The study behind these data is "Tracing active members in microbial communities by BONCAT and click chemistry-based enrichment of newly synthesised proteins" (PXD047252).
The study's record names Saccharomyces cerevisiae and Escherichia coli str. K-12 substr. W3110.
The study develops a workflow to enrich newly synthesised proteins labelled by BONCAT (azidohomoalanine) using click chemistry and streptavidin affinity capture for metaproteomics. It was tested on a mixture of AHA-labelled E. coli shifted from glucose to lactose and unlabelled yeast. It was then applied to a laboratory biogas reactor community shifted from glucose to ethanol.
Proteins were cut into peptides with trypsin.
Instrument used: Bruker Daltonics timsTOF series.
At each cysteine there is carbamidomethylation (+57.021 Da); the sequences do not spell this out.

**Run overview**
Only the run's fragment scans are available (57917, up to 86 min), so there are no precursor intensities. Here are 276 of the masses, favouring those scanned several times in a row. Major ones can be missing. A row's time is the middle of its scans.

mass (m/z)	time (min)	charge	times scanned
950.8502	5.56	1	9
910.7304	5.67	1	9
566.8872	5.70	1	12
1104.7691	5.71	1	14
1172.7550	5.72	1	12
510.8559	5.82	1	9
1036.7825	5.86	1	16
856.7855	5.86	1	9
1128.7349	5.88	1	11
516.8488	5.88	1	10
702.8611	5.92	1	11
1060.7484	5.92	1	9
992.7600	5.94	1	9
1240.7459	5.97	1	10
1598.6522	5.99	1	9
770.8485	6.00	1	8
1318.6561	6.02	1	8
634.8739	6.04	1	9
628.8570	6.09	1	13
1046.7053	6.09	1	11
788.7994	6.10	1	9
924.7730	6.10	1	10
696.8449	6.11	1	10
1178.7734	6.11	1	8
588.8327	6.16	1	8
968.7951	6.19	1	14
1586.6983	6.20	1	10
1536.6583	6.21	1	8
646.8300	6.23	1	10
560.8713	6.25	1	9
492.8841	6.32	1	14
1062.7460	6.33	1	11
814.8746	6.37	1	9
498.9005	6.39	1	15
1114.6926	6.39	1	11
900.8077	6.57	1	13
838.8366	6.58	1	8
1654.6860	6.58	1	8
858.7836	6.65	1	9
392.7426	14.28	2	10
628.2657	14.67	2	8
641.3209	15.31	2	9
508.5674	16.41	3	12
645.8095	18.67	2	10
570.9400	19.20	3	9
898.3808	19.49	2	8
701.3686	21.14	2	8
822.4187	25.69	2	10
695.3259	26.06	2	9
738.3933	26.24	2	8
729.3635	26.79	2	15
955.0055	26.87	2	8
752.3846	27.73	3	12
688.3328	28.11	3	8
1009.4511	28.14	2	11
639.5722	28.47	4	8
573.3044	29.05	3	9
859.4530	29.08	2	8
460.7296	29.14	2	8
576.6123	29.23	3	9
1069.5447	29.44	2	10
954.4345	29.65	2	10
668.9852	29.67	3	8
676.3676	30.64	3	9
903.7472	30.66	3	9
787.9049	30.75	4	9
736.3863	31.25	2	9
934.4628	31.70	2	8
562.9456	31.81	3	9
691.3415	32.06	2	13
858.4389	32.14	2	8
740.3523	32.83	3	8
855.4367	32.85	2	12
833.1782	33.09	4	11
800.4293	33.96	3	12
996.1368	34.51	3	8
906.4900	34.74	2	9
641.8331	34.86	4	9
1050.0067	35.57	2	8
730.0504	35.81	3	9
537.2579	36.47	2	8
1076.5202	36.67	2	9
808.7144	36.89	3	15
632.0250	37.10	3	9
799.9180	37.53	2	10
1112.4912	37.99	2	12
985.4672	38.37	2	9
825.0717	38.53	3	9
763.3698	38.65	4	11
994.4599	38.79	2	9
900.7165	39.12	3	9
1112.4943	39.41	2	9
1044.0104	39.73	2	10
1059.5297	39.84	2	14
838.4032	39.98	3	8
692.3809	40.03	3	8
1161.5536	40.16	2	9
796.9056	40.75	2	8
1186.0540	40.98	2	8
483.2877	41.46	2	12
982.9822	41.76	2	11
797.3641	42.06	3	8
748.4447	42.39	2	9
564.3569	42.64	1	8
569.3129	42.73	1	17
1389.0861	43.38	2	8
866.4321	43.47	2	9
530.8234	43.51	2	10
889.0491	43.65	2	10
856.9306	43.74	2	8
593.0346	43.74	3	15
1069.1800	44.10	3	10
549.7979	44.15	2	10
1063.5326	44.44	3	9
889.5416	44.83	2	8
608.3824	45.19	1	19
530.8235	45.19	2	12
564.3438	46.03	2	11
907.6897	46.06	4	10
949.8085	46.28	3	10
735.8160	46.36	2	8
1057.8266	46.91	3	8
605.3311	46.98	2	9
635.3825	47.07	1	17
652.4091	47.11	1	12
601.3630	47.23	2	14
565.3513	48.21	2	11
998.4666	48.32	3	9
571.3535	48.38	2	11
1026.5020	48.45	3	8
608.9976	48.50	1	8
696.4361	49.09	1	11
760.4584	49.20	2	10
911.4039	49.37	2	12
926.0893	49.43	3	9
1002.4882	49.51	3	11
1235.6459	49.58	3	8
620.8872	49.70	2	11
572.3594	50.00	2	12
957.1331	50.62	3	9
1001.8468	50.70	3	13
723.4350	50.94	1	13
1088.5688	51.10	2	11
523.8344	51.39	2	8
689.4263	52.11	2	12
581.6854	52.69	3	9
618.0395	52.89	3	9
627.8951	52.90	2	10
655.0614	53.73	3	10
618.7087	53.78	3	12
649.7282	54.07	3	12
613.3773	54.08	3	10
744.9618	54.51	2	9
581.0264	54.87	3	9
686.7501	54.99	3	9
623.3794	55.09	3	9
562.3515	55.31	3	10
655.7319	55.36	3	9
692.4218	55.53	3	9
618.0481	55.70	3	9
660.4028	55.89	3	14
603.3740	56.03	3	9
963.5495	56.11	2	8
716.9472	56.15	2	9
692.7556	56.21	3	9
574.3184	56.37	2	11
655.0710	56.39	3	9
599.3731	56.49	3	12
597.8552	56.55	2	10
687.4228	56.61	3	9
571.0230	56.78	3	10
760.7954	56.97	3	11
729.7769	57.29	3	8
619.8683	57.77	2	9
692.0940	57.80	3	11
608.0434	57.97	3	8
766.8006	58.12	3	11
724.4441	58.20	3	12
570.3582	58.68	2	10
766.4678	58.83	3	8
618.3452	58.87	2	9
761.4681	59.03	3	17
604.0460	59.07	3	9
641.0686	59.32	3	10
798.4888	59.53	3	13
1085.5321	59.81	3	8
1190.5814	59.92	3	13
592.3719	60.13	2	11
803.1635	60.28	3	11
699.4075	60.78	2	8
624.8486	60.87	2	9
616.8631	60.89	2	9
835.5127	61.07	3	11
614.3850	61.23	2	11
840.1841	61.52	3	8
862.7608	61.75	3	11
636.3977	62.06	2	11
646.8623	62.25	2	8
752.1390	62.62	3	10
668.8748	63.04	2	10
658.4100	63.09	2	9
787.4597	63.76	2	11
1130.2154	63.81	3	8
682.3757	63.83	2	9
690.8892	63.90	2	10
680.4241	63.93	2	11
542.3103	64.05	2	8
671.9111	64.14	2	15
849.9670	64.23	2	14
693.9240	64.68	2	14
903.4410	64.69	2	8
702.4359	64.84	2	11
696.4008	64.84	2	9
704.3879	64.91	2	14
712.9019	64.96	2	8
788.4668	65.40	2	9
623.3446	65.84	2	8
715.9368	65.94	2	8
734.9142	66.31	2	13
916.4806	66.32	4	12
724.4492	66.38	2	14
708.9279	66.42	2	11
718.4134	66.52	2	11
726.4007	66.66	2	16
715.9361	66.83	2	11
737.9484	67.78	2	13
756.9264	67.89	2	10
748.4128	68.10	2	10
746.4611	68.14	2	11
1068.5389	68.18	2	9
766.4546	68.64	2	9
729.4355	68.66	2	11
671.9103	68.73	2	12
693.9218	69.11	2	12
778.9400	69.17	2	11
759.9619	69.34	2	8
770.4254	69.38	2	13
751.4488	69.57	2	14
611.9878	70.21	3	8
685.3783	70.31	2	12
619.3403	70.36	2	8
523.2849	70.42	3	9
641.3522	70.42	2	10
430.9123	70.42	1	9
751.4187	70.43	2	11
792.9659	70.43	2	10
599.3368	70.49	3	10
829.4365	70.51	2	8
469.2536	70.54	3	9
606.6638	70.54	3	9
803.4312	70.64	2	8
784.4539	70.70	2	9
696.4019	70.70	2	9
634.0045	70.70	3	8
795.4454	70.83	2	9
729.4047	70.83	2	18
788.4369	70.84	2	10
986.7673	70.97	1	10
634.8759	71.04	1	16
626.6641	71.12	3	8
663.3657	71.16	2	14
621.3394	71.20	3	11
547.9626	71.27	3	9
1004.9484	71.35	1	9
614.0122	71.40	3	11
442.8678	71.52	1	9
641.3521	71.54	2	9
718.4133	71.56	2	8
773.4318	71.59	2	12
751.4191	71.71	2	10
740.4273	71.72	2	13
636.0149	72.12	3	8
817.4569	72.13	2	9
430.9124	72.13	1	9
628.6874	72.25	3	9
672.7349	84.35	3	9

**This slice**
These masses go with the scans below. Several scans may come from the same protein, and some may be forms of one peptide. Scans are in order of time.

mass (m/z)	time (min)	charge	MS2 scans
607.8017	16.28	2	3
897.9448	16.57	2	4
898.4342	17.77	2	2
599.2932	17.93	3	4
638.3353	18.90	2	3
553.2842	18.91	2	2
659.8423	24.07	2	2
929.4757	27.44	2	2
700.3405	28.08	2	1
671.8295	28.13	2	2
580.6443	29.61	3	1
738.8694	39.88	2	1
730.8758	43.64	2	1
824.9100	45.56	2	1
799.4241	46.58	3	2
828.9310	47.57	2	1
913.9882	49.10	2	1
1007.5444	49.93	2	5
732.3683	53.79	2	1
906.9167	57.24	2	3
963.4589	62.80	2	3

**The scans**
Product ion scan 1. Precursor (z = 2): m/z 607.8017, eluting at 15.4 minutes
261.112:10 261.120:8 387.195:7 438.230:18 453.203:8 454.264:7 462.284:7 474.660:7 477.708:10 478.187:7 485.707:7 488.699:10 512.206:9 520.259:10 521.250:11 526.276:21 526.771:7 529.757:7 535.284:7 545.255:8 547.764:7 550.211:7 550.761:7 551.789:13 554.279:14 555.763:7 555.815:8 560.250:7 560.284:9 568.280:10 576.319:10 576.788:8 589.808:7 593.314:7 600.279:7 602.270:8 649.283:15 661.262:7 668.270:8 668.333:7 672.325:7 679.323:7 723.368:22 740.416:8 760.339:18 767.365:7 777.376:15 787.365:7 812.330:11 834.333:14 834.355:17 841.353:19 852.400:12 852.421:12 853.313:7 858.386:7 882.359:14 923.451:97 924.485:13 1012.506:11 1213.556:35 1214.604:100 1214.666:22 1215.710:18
Likeliest peptide: YKAEAVDYQK
Confidence in the match: high
Peaks accounted for:
438.230 → y3+
723.368 → y6+
852.400 → y7+
923.451 → y8+
526.276 → y9++
777.376 → b7+
760.339 → b7-NH3+
1214.604 → p+

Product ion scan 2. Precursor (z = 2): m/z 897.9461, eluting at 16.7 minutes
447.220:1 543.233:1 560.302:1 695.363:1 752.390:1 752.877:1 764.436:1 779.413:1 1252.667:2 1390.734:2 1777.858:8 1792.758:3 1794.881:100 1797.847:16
Likeliest peptide: YQGGHNAGHTLVINGEK
Confidence in the match: fairly high
Peaks accounted for:
447.220 → y4+
560.302 → y5+
1252.667 → y12+
695.363 → y13++
752.390 → y15++
543.233 → b5+
1794.881 → p+

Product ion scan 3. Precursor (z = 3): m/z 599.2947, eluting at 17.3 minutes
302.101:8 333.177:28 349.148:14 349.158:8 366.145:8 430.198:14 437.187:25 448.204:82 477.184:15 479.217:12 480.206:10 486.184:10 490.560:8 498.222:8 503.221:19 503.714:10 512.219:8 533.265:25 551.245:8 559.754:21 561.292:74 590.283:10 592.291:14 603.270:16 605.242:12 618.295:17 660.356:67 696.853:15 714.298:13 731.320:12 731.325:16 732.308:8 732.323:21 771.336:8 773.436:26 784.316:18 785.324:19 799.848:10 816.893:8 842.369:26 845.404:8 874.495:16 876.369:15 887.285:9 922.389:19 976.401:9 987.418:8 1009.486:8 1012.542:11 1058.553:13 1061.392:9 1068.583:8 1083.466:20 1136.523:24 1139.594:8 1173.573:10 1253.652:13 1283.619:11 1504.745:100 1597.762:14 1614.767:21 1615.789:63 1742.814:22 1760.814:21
Compared with scan 2, the neutral mass is about 0.98 Da heavier. Shifted by that mass: that scan's y4+ to 448.204, y5+ to 561.292, y12+ to 1253.652.
Likeliest peptide: YQGGHNAGHTLVIN[Deamidated]GEK
Confidence in the match: high
Peaks accounted for:
333.177 → y3+
448.204 → y4+
561.292 → y5+
660.356 → y6+
773.436 → y7+
874.495 → y8+
1068.583 → y10+
1139.594 → y11+
1253.652 → y12+
1504.745 → y15+
816.893 → y16++
349.148 → b3+
785.324 → b8+
922.389 → b9+
512.219 → b10++
1136.523 → b11+
618.295 → b12++
430.198 → y4-H2O+
1614.767 → y16-H2O+
1615.789 → y16-NH3+
503.221 → b10-H2O++
503.714 → b10-NH3++
559.754 → b11-H2O++

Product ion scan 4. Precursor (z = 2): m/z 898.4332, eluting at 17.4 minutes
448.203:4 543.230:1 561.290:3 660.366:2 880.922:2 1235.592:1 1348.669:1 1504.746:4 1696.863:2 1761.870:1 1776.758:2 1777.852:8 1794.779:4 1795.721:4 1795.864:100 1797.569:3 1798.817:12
Same neutral mass as scan 3, at another charge and at about the same time. Recurring here: scan 3's y4+, y5+ and y15+.
Likeliest peptide: YQGGHNAGHTLVIN[Deamidated]GEK
Confidence in the match: fairly high
Peaks accounted for:
448.203 → y4+
561.290 → y5+
1504.746 → y15+
543.230 → b5+
1235.592 → b12+
1348.669 → b13+
1795.864 → p+

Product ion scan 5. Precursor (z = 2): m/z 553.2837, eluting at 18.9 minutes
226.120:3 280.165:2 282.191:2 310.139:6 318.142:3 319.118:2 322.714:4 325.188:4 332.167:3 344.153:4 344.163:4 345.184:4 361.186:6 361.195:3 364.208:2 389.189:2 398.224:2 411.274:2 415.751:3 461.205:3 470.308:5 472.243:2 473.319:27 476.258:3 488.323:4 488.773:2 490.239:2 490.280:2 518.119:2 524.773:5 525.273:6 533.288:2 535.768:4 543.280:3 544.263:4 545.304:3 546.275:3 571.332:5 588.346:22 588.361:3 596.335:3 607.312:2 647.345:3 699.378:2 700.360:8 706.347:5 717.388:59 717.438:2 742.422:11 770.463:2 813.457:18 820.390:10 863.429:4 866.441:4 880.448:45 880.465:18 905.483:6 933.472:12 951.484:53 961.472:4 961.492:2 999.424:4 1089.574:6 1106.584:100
Likeliest peptide: GPAYEDKVAR
Confidence in the match: high
Peaks accounted for:
473.319 → y4+
588.346 → y5+
717.388 → y6+
880.448 → y7+
951.484 → y8+
476.258 → y8++
524.773 → y9++
226.120 → b3+
389.189 → b4+
699.378 → y6-H2O+
700.360 → y6-NH3+
863.429 → y7-NH3+
933.472 → y8-H2O+
361.186 → a4+
461.205 → PAYE internal
472.243 → EDKV internal
525.273 → y9++ iso1

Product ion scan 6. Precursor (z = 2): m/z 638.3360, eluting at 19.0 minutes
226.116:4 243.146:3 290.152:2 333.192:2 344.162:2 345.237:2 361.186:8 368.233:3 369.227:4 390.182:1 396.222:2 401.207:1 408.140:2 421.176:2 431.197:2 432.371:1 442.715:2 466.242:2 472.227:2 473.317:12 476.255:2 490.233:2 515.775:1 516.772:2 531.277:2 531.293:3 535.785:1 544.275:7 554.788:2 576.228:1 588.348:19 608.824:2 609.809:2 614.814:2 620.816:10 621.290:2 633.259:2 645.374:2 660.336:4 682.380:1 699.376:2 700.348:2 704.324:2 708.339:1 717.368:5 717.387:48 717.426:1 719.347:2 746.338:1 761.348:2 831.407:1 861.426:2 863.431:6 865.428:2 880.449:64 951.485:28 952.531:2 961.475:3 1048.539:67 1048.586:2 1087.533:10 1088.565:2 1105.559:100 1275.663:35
Against scan 5, the neutral mass is about 170.10 Da heavier. Recurring here: that scan's y4+, y5+, y6+, y7+ and y8+. Shifted by that mass: scan 5's b3+ to 396.222 (b5+ here).
Likeliest peptide: GIGPAYEDKVAR
Confidence in the match: high
Peaks accounted for:
473.317 → y4+
588.348 → y5+
717.387 → y6+
880.449 → y7+
951.485 → y8+
1048.539 → y9+
1105.559 → y10+
396.222 → b5+
699.376 → y6-H2O+
863.431 → y7-NH3+
544.275 → y10-H2O++
1275.663 → p+
226.116 → GPA internal
408.140 → YED internal
576.228 → PAYED internal
704.324 → PAYEDK internal

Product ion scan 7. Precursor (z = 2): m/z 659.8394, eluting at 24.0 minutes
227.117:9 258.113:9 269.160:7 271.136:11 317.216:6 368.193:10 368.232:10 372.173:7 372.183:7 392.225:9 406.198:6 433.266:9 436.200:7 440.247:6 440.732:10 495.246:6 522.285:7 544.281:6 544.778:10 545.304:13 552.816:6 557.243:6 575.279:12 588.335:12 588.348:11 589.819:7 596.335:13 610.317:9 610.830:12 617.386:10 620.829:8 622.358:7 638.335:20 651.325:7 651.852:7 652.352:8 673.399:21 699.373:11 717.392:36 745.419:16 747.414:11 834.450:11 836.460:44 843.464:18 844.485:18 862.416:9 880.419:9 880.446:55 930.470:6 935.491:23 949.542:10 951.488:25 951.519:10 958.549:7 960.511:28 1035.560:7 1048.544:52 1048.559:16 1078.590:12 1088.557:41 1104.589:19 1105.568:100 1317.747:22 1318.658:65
Against scan 6, the neutral mass is about 43.01 Da heavier. Recurring here: that scan's y5+, y6+, y7+, y8+, y9+ and y10+.
Likeliest peptide: [Carbamyl]-GIGPAYEDKVAR
Confidence in the match: medium
Peaks accounted for:
588.348 → y5+
717.392 → y6+
880.446 → y7+
440.732 → y7++
951.488 → y8+
1048.544 → y9+
1105.568 → y10+
271.136 → b3+
368.193 → b4+
699.373 → y6-H2O+
1088.557 → y10-NH3+
544.281 → y10-H2O++
544.778 → y10-NH3++
651.325 → p-NH3++

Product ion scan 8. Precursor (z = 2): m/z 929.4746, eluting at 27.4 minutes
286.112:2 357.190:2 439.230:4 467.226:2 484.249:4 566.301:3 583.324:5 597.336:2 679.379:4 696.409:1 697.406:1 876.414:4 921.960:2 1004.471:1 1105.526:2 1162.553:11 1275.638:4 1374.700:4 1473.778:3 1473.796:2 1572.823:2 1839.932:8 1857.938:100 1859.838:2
Likeliest peptide: GNNVVVLGTQWGDEGKGK
Confidence in the match: fairly high
Peaks accounted for:
876.414 → y8+
1004.471 → y9+
1105.526 → y10+
1162.553 → y11+
1275.638 → y12+
1374.700 → y13+
1473.778 → y14+
1572.823 → y15+
286.112 → b3+
484.249 → b5+
583.324 → b6+
696.409 → b7+
467.226 → b5-NH3+
566.301 → b6-NH3+
679.379 → b7-NH3+
1857.938 → p+

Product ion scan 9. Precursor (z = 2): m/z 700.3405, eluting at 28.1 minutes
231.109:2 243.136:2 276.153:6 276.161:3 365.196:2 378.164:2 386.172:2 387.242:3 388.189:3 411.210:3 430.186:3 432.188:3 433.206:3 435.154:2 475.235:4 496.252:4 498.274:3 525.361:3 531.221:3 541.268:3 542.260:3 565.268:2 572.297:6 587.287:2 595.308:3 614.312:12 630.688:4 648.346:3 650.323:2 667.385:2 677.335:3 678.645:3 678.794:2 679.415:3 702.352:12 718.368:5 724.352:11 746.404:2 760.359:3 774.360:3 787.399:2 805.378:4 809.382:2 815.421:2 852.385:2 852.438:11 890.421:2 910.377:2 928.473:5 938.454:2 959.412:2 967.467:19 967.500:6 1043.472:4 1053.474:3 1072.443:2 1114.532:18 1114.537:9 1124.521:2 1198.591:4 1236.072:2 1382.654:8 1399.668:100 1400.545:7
Likeliest peptide: GDLFDKETFAEK
Confidence in the match: high
Peaks accounted for:
276.153 → y2+
595.308 → y5+
724.352 → y6+
852.438 → y7+
967.467 → y8+
1114.537 → y9+
614.312 → y10++
433.206 → b4+
805.378 → b7+
1053.474 → b9+
1124.521 → b10+
475.235 → y8-H2O++
1399.668 → p+
378.164 → ETF internal

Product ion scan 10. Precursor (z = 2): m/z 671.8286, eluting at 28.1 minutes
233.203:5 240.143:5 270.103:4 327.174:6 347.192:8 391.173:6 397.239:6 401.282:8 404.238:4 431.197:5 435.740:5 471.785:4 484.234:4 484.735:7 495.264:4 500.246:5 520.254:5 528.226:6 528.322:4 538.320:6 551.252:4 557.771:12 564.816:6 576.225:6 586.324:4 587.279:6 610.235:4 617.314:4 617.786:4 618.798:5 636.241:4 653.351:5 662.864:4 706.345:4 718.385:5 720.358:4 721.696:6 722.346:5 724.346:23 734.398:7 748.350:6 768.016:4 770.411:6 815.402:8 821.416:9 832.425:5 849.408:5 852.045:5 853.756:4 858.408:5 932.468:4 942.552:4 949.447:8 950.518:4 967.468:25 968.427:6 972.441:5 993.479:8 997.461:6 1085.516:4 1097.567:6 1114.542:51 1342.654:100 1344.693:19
Against scan 9, this peptide measures about 57.02 Da lighter. The peaks in common include scan 9's y6+, y8+ and y9+. Moved by the same mass: that scan's b7+ to 748.350 (b6+ here).
Likeliest peptide: DLFDKETFAEK
Confidence in the match: high
Peaks accounted for:
347.192 → y3+
724.346 → y6+
967.468 → y8+
484.234 → y8++
1114.542 → y9+
557.771 → y9++
748.350 → b6+
849.408 → b7+
706.345 → y6-H2O+
949.447 → y8-H2O+
720.358 → a6+
1342.654 → p+

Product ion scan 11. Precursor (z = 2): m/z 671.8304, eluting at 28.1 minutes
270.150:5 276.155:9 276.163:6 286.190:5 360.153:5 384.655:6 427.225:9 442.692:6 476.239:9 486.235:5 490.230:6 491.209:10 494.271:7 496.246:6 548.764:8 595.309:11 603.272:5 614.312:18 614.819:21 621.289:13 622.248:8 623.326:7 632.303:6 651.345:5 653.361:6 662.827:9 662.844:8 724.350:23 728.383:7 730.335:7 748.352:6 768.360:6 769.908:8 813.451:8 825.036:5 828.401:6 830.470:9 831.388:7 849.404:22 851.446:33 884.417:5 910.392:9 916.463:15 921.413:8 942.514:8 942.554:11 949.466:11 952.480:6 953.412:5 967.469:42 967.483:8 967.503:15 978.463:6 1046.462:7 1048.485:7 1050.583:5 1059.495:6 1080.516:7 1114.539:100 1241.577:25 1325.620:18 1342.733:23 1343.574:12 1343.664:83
The same precursor as scan 10 and at about the same time. Shared peaks include scan 10's b6+, b7+, y6+, y8+ and y9+.
Likeliest peptide: DLFDKETFAEK
Confidence in the match: high
Peaks accounted for:
276.155 → y2+
595.309 → y5+
724.350 → y6+
967.469 → y8+
1114.539 → y9+
614.312 → y10++
491.209 → b4+
748.352 → b6+
849.404 → b7+
949.466 → y8-H2O+
548.764 → y9-H2O++
730.335 → b6-H2O+
831.388 → b7-H2O+
978.463 → b8-H2O+
490.230 → b8-NH3++
662.827 → p-H2O++
614.819 → y10++ iso1

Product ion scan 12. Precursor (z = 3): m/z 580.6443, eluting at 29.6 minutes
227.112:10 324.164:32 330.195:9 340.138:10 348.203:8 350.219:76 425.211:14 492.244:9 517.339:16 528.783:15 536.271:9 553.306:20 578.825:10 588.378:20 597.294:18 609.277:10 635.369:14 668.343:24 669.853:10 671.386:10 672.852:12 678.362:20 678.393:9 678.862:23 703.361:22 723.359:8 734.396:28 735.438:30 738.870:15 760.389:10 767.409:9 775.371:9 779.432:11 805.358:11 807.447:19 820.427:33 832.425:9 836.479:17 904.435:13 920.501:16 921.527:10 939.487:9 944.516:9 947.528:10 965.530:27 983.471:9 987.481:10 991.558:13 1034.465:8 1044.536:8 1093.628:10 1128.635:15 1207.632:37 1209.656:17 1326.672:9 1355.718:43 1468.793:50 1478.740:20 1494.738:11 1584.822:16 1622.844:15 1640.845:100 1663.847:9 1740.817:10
Likeliest peptide: VGDLFDKETFAEKLK
Confidence in the match: high
Peaks accounted for:
517.339 → y4+
588.378 → y5+
735.438 → y6+
836.479 → y7+
965.530 → y8+
1093.628 → y9+
1355.718 → y11+
678.362 → y11++
1468.793 → y12+
1640.845 → y14+
904.435 → b8+
947.528 → y8-H2O+
669.853 → y11-NH3++
1622.844 → y14-H2O+
987.481 → b9-H2O+
678.862 → y11++ iso1

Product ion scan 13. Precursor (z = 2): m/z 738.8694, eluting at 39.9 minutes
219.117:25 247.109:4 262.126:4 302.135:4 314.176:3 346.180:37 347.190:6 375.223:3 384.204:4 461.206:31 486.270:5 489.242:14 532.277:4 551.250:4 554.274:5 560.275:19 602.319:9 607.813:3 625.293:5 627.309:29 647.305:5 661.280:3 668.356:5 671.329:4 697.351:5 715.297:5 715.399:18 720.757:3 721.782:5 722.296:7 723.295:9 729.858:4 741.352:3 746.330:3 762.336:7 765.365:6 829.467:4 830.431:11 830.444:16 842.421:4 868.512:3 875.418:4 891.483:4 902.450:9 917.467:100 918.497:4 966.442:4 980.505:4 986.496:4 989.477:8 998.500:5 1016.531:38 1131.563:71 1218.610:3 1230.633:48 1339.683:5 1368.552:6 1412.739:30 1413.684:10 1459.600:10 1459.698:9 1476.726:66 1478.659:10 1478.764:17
Likeliest peptide: M[Oxidation]VVDVSDLLDQAR
Confidence in the match: high
Peaks accounted for:
489.242 → y4+
602.319 → y5+
715.399 → y6+
830.431 → y7+
917.467 → y8+
1016.531 → y9+
1131.563 → y10+
1230.633 → y11+
247.109 → b2+
346.180 → b3+
461.206 → b4+
560.275 → b5+
647.305 → b6+
762.336 → b7+
875.418 → b8+
219.117 → a2+
532.277 → a5+
729.858 → p-H2O++
1476.726 → p+
302.135 → DVS internal

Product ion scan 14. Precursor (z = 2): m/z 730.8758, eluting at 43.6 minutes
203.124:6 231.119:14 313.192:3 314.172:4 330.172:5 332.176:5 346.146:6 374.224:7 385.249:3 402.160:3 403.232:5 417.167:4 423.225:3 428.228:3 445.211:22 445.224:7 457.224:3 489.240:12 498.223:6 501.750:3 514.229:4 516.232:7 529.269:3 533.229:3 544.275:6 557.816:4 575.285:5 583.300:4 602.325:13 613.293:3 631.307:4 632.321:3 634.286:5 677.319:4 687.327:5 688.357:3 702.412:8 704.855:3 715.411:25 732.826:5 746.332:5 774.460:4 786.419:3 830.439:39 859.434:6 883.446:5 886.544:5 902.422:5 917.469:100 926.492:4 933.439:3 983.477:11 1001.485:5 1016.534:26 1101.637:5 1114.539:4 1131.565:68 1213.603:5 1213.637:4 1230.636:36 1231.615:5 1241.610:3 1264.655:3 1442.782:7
Against scan 13, the neutral mass is about 15.99 Da lighter. The peaks in common include scan 13's y4+, y5+, y6+, y7+, y8+, y9+, y10+ and y11+. Shifted by that mass: that scan's b2+ to 231.119, b4+ to 445.211, b5+ to 544.275, b6+ to 631.307, b7+ to 746.332.
Likeliest peptide: MVVDVSDLLDQAR
Confidence in the match: high
Peaks accounted for:
489.240 → y4+
602.325 → y5+
715.411 → y6+
830.439 → y7+
917.469 → y8+
1016.534 → y9+
1131.565 → y10+
1230.636 → y11+
231.119 → b2+
445.211 → b4+
544.275 → b5+
631.307 → b6+
746.332 → b7+
859.434 → b8+
1114.539 → y10-NH3+
1213.603 → y11-NH3+
613.293 → b6-H2O+
203.124 → a2+
314.172 → VVD internal

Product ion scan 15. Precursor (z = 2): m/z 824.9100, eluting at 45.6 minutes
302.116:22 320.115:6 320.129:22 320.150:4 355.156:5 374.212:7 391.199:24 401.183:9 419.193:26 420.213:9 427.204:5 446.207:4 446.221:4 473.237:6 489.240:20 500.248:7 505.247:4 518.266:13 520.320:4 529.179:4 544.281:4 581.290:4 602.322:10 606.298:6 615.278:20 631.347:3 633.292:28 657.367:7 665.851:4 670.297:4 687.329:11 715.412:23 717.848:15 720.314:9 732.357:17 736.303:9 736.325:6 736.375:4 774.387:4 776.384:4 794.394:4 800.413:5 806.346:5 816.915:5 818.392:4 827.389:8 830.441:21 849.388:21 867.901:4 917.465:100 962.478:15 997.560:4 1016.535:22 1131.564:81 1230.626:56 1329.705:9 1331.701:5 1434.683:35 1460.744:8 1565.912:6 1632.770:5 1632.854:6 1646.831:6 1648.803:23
Compared with scan 14, the neutral mass is about 188.07 Da heavier. The peaks in common include that scan's y4+, y5+, y6+, y7+, y8+, y9+, y10+ and y11+. Moved by the same mass: that scan's b2+ to 419.193 (b4+ here), b4+ to 633.292 (b6+ here), b5+ to 732.357 (b7+ here).
Likeliest peptide: TSMVVDVSDLLDQAR
Confidence in the match: high
Peaks accounted for:
374.212 → y3+
489.240 → y4+
602.322 → y5+
715.412 → y6+
830.441 → y7+
917.465 → y8+
1016.535 → y9+
1131.564 → y10+
1230.626 → y11+
1329.705 → y12+
1460.744 → y13+
774.387 → y14++
320.129 → b3+
419.193 → b4+
518.266 → b5+
633.292 → b6+
732.357 → b7+
302.116 → b3-H2O+
401.183 → b4-H2O+
500.248 → b5-H2O+
615.278 → b6-H2O+
391.199 → a4+

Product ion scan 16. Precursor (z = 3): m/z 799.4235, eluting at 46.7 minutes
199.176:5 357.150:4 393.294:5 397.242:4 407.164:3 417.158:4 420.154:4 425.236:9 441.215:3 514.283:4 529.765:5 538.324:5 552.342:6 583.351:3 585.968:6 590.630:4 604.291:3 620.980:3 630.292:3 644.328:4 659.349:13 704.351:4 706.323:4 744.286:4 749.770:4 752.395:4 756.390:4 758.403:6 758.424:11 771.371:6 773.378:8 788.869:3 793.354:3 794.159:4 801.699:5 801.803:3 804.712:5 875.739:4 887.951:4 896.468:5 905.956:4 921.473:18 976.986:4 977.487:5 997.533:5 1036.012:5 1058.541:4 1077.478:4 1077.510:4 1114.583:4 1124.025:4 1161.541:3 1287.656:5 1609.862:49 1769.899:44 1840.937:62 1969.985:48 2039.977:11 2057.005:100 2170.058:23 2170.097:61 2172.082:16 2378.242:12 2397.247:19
Likeliest peptide: LLLSEACPLILDYHVALDNAR
Confidence in the match: fairly high
Peaks accounted for:
659.349 → y6+
758.424 → y7+
1058.541 → y9+
529.765 → y9++
1609.862 → y14+
1769.899 → y15+
1840.937 → y16+
1969.985 → y17+
2057.005 → y18+
2170.097 → y19+
997.533 → b9+
976.986 → y17-NH3++
2039.977 → y18-NH3+
538.324 → b5-H2O+
552.342 → PLILD internal
977.487 → y17-NH3++ iso1

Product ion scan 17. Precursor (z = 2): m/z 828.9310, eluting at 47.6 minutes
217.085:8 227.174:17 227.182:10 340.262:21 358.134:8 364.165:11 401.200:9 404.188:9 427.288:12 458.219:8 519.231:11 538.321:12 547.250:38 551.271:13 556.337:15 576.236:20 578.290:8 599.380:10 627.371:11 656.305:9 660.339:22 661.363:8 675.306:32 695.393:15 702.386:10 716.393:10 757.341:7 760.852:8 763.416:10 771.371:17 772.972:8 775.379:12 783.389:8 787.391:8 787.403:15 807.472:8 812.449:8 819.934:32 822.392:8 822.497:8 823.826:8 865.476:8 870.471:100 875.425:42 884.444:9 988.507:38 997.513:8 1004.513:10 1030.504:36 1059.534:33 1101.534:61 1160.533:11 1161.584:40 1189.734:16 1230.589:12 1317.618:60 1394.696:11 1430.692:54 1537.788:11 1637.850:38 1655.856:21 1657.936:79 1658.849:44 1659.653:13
Compared with scan 16, this peptide measures about 739.40 Da lighter. Shifted by that mass: that scan's y14+ to 870.471 (y7+ here), y15+ to 1030.504 (y8+ here), y16+ to 1101.534 (y9+ here), y17+ to 1230.589 (y10+ here), y18+ to 1317.618 (y11+ here).
Likeliest peptide: LLLSEACPLILDYH
Confidence in the match: high
Peaks accounted for:
547.250 → y4+
660.339 → y5+
870.471 → y7+
1030.504 → y8+
1101.534 → y9+
551.271 → y9++
1230.589 → y10+
1317.618 → y11+
1430.692 → y12+
227.174 → b2+
340.262 → b3+
427.288 → b4+
556.337 → b5+
627.371 → b6+
787.403 → b7+
884.444 → b8+
538.321 → b5-H2O+
599.380 → a6+
819.934 → p-H2O++
401.200 → LSEA internal

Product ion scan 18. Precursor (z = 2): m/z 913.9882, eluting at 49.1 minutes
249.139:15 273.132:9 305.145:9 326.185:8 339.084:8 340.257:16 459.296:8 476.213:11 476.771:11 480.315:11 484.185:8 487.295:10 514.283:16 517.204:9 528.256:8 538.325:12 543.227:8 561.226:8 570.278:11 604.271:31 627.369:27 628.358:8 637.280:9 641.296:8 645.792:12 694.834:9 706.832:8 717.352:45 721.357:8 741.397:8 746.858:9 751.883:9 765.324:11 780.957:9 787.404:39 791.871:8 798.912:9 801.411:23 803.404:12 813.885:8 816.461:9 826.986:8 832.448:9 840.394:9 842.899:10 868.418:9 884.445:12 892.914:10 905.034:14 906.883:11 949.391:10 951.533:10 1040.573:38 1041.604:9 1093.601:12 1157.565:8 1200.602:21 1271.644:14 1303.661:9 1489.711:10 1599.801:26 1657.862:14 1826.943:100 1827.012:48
Relative to scan 17, this peptide measures about 170.11 Da heavier. The peaks in common include that scan's b3+, b6+, b7+ and b8+. Moved by the same mass: scan 17's y4+ to 717.352 (y6+ here), y7+ to 1040.573 (y9+ here), y8+ to 1200.602 (y10+ here), y9+ to 1271.644 (y11+ here).
Likeliest peptide: LLLSEACPLILDYHVA
Confidence in the match: high
Peaks accounted for:
326.185 → y3+
604.271 → y5+
717.352 → y6+
1040.573 → y9+
1200.602 → y10+
1271.644 → y11+
340.257 → b3+
627.369 → b6+
787.404 → b7+
884.445 → b8+
538.325 → b5-H2O+

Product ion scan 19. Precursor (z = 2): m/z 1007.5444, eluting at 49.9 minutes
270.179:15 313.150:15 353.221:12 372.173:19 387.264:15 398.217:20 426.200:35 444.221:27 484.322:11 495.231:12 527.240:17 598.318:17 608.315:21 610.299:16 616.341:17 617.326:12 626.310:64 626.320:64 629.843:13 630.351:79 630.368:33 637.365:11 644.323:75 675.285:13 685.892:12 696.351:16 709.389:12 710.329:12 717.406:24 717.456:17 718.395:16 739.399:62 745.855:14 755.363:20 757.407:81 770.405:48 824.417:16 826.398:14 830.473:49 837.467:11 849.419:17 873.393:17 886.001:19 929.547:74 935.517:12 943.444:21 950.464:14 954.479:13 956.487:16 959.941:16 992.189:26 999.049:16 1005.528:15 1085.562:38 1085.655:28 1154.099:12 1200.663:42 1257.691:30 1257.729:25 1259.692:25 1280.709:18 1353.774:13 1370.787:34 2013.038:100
Likeliest peptide: ENVTSIIGN[Deamidated]GVVLSPAALMK
Confidence in the match: fairly high
Peaks accounted for:
630.368 → y6+
717.406 → y7+
830.473 → y8+
929.547 → y9+
1085.655 → y11+
1200.663 → y12+
1257.691 → y13+
1370.787 → y14+
685.892 → y14++
886.001 → y18++
644.323 → b6+
757.407 → b7+
1085.562 → b11+
426.200 → b4-H2O+
626.310 → b6-H2O+
739.399 → b7-H2O+
999.049 → p-NH3++
353.221 → PAAL internal

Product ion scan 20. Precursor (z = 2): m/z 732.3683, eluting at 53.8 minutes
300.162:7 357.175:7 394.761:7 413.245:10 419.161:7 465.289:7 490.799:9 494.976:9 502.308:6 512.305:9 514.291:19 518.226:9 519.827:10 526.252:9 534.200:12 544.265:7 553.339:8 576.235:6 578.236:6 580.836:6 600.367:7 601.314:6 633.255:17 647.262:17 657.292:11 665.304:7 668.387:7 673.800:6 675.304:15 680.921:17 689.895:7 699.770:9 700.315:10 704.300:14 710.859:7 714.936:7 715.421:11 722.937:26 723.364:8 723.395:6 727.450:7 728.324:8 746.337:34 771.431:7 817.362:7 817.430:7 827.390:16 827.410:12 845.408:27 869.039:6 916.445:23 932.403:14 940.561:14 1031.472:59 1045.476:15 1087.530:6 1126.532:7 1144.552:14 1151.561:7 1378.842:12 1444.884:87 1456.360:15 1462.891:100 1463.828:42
Likeliest peptide: VLDDTMAVADILTS
Confidence in the match: high
Peaks accounted for:
544.265 → b5+
675.304 → b6+
746.337 → b7+
845.408 → b8+
916.445 → b9+
1031.472 → b10+
1144.552 → b11+
601.314 → y6-H2O+
771.431 → y8-H2O+
526.252 → b5-H2O+
657.292 → b6-H2O+
728.324 → b7-H2O+
827.390 → b8-H2O+
1126.532 → b11-H2O+
723.364 → p-H2O++
357.175 → AVAD internal
419.161 → DTMA internal

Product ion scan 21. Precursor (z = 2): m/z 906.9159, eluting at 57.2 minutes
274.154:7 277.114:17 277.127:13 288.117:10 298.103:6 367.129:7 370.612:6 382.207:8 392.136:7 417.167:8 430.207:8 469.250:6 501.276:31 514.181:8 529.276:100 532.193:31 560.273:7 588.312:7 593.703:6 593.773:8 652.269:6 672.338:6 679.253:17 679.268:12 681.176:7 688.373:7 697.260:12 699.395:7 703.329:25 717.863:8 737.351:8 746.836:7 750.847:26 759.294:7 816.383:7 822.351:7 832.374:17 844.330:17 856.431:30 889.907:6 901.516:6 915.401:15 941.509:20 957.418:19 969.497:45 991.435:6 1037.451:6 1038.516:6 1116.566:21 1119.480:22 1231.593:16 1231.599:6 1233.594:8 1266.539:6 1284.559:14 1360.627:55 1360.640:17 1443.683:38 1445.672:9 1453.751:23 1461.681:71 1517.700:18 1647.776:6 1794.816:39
Likeliest peptide: VGAGPFPTELFDETGEF
Confidence in the match: high
Peaks accounted for:
697.260 → y6+
844.330 → y7+
957.418 → y8+
1284.559 → y11+
382.207 → b5+
529.276 → b6+
856.431 → b9+
969.497 → b10+
1116.566 → b11+
1231.599 → b12+
1360.640 → b13+
1461.681 → b14+
1647.776 → b16+
277.114 → y2-H2O+
679.253 → y6-H2O+
1266.539 → y11-H2O+
1443.683 → b14-H2O+
941.509 → a10+
288.117 → ETG internal
703.329 → PTELFD internal

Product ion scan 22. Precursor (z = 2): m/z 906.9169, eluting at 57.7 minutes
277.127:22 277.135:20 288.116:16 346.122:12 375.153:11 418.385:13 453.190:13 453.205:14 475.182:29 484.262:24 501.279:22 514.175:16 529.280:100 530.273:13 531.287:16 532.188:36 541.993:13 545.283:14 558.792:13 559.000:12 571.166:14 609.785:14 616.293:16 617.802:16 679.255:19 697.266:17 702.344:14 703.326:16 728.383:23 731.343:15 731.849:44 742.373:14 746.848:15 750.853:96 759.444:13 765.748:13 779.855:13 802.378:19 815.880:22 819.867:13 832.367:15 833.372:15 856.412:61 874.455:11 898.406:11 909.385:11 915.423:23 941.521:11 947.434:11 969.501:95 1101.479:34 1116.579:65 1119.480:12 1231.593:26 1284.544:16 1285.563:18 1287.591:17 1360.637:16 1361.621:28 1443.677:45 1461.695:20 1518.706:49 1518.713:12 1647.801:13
The same precursor as scan 21 and at about the same time. The peaks in common include that scan's b9+, b10+, b11+, b12+, b13+, b14+, y6+ and y11+.
Likeliest peptide: VGAGPFPTELFDETGEF
Confidence in the match: high
Peaks accounted for:
453.205 → y4+
697.266 → y6+
1284.544 → y11+
529.280 → b6+
856.412 → b9+
969.501 → b10+
1116.579 → b11+
1231.593 → b12+
1360.637 → b13+
1461.695 → b14+
1518.713 → b15+
679.255 → y6-H2O+
1443.677 → b14-H2O+
501.279 → a6+
898.406 → p-NH3++
288.116 → ETG internal
346.122 → DET internal
703.326 → PTELFD internal

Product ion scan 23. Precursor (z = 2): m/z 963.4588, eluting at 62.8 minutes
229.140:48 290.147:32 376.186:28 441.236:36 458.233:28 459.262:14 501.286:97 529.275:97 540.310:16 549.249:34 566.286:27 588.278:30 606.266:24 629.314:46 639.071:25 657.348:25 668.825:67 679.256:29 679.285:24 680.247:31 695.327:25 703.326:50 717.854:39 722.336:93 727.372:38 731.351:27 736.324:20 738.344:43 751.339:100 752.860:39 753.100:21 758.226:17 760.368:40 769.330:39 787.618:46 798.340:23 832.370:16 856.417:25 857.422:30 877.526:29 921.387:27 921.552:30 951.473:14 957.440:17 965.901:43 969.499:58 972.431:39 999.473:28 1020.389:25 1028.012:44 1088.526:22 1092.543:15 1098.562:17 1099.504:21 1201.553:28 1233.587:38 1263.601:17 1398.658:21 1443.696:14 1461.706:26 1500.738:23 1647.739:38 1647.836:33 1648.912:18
Relative to scan 22, the neutral mass is about 113.08 Da heavier. Shared peaks include that scan's b6+, b9+, b10+ and b14+. Shifted by that mass: that scan's y4+ to 566.286 (y5+ here).
Likeliest peptide: VGAGPFPTELFDETGEFL
Confidence in the match: fairly high
Peaks accounted for:
566.286 → y5+
695.327 → y6+
529.275 → b6+
727.372 → b8+
856.417 → b9+
969.499 → b10+
1461.706 → b14+
1647.739 → b16+
1098.562 → b11-H2O+
1443.696 → b14-H2O+

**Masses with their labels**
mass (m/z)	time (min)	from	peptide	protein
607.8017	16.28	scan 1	YKAEAVDYQK	purA
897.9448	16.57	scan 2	YQGGHNAGHTLVINGEK	purA
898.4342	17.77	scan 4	YQGGHNAGHTLVIN[Deamidated]GEK	purA
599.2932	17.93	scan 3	YQGGHNAGHTLVIN[Deamidated]GEK	purA
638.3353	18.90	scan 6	GIGPAYEDKVAR	purA
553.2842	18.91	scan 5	GPAYEDKVAR	purA
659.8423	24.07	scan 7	[Carbamyl]-GIGPAYEDKVAR (uncertain)	purA, if the peptide is right
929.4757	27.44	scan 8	GNNVVVLGTQWGDEGKGK	purA
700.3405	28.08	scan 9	GDLFDKETFAEK	purA
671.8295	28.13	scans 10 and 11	DLFDKETFAEK	purA
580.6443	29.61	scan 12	VGDLFDKETFAEKLK	purA
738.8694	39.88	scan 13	M[Oxidation]VVDVSDLLDQAR	purA
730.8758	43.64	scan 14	MVVDVSDLLDQAR	purA
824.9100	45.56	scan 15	TSMVVDVSDLLDQAR	purA
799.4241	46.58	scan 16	LLLSEACPLILDYHVALDNAR	purA
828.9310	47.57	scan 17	LLLSEACPLILDYH	purA
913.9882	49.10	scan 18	LLLSEACPLILDYHVA	purA
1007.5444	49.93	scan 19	ENVTSIIGN[Deamidated]GVVLSPAALMK	purA
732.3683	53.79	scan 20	VLDDTMAVADILTS	purA
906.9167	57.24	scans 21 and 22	VGAGPFPTELFDETGEF	purA
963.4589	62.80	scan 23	VGAGPFPTELFDETGEFL	purA

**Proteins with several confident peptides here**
- Scans 1, 2, 3, 4, 5, 6, 8, 9, 10, 11, 12, 13, 14, 15, 16, 17, 18, 19, 20, 21, 22 and 23: 17 peptides of Adenylosuccinate synthetase (purA, P0A7D6). These scans cover residues 2-19, 34-50, 63-82, 98-118, 133-144, 149-163, 177-213 and 274-291 of its 432 residues. Scan 7 may belong here too.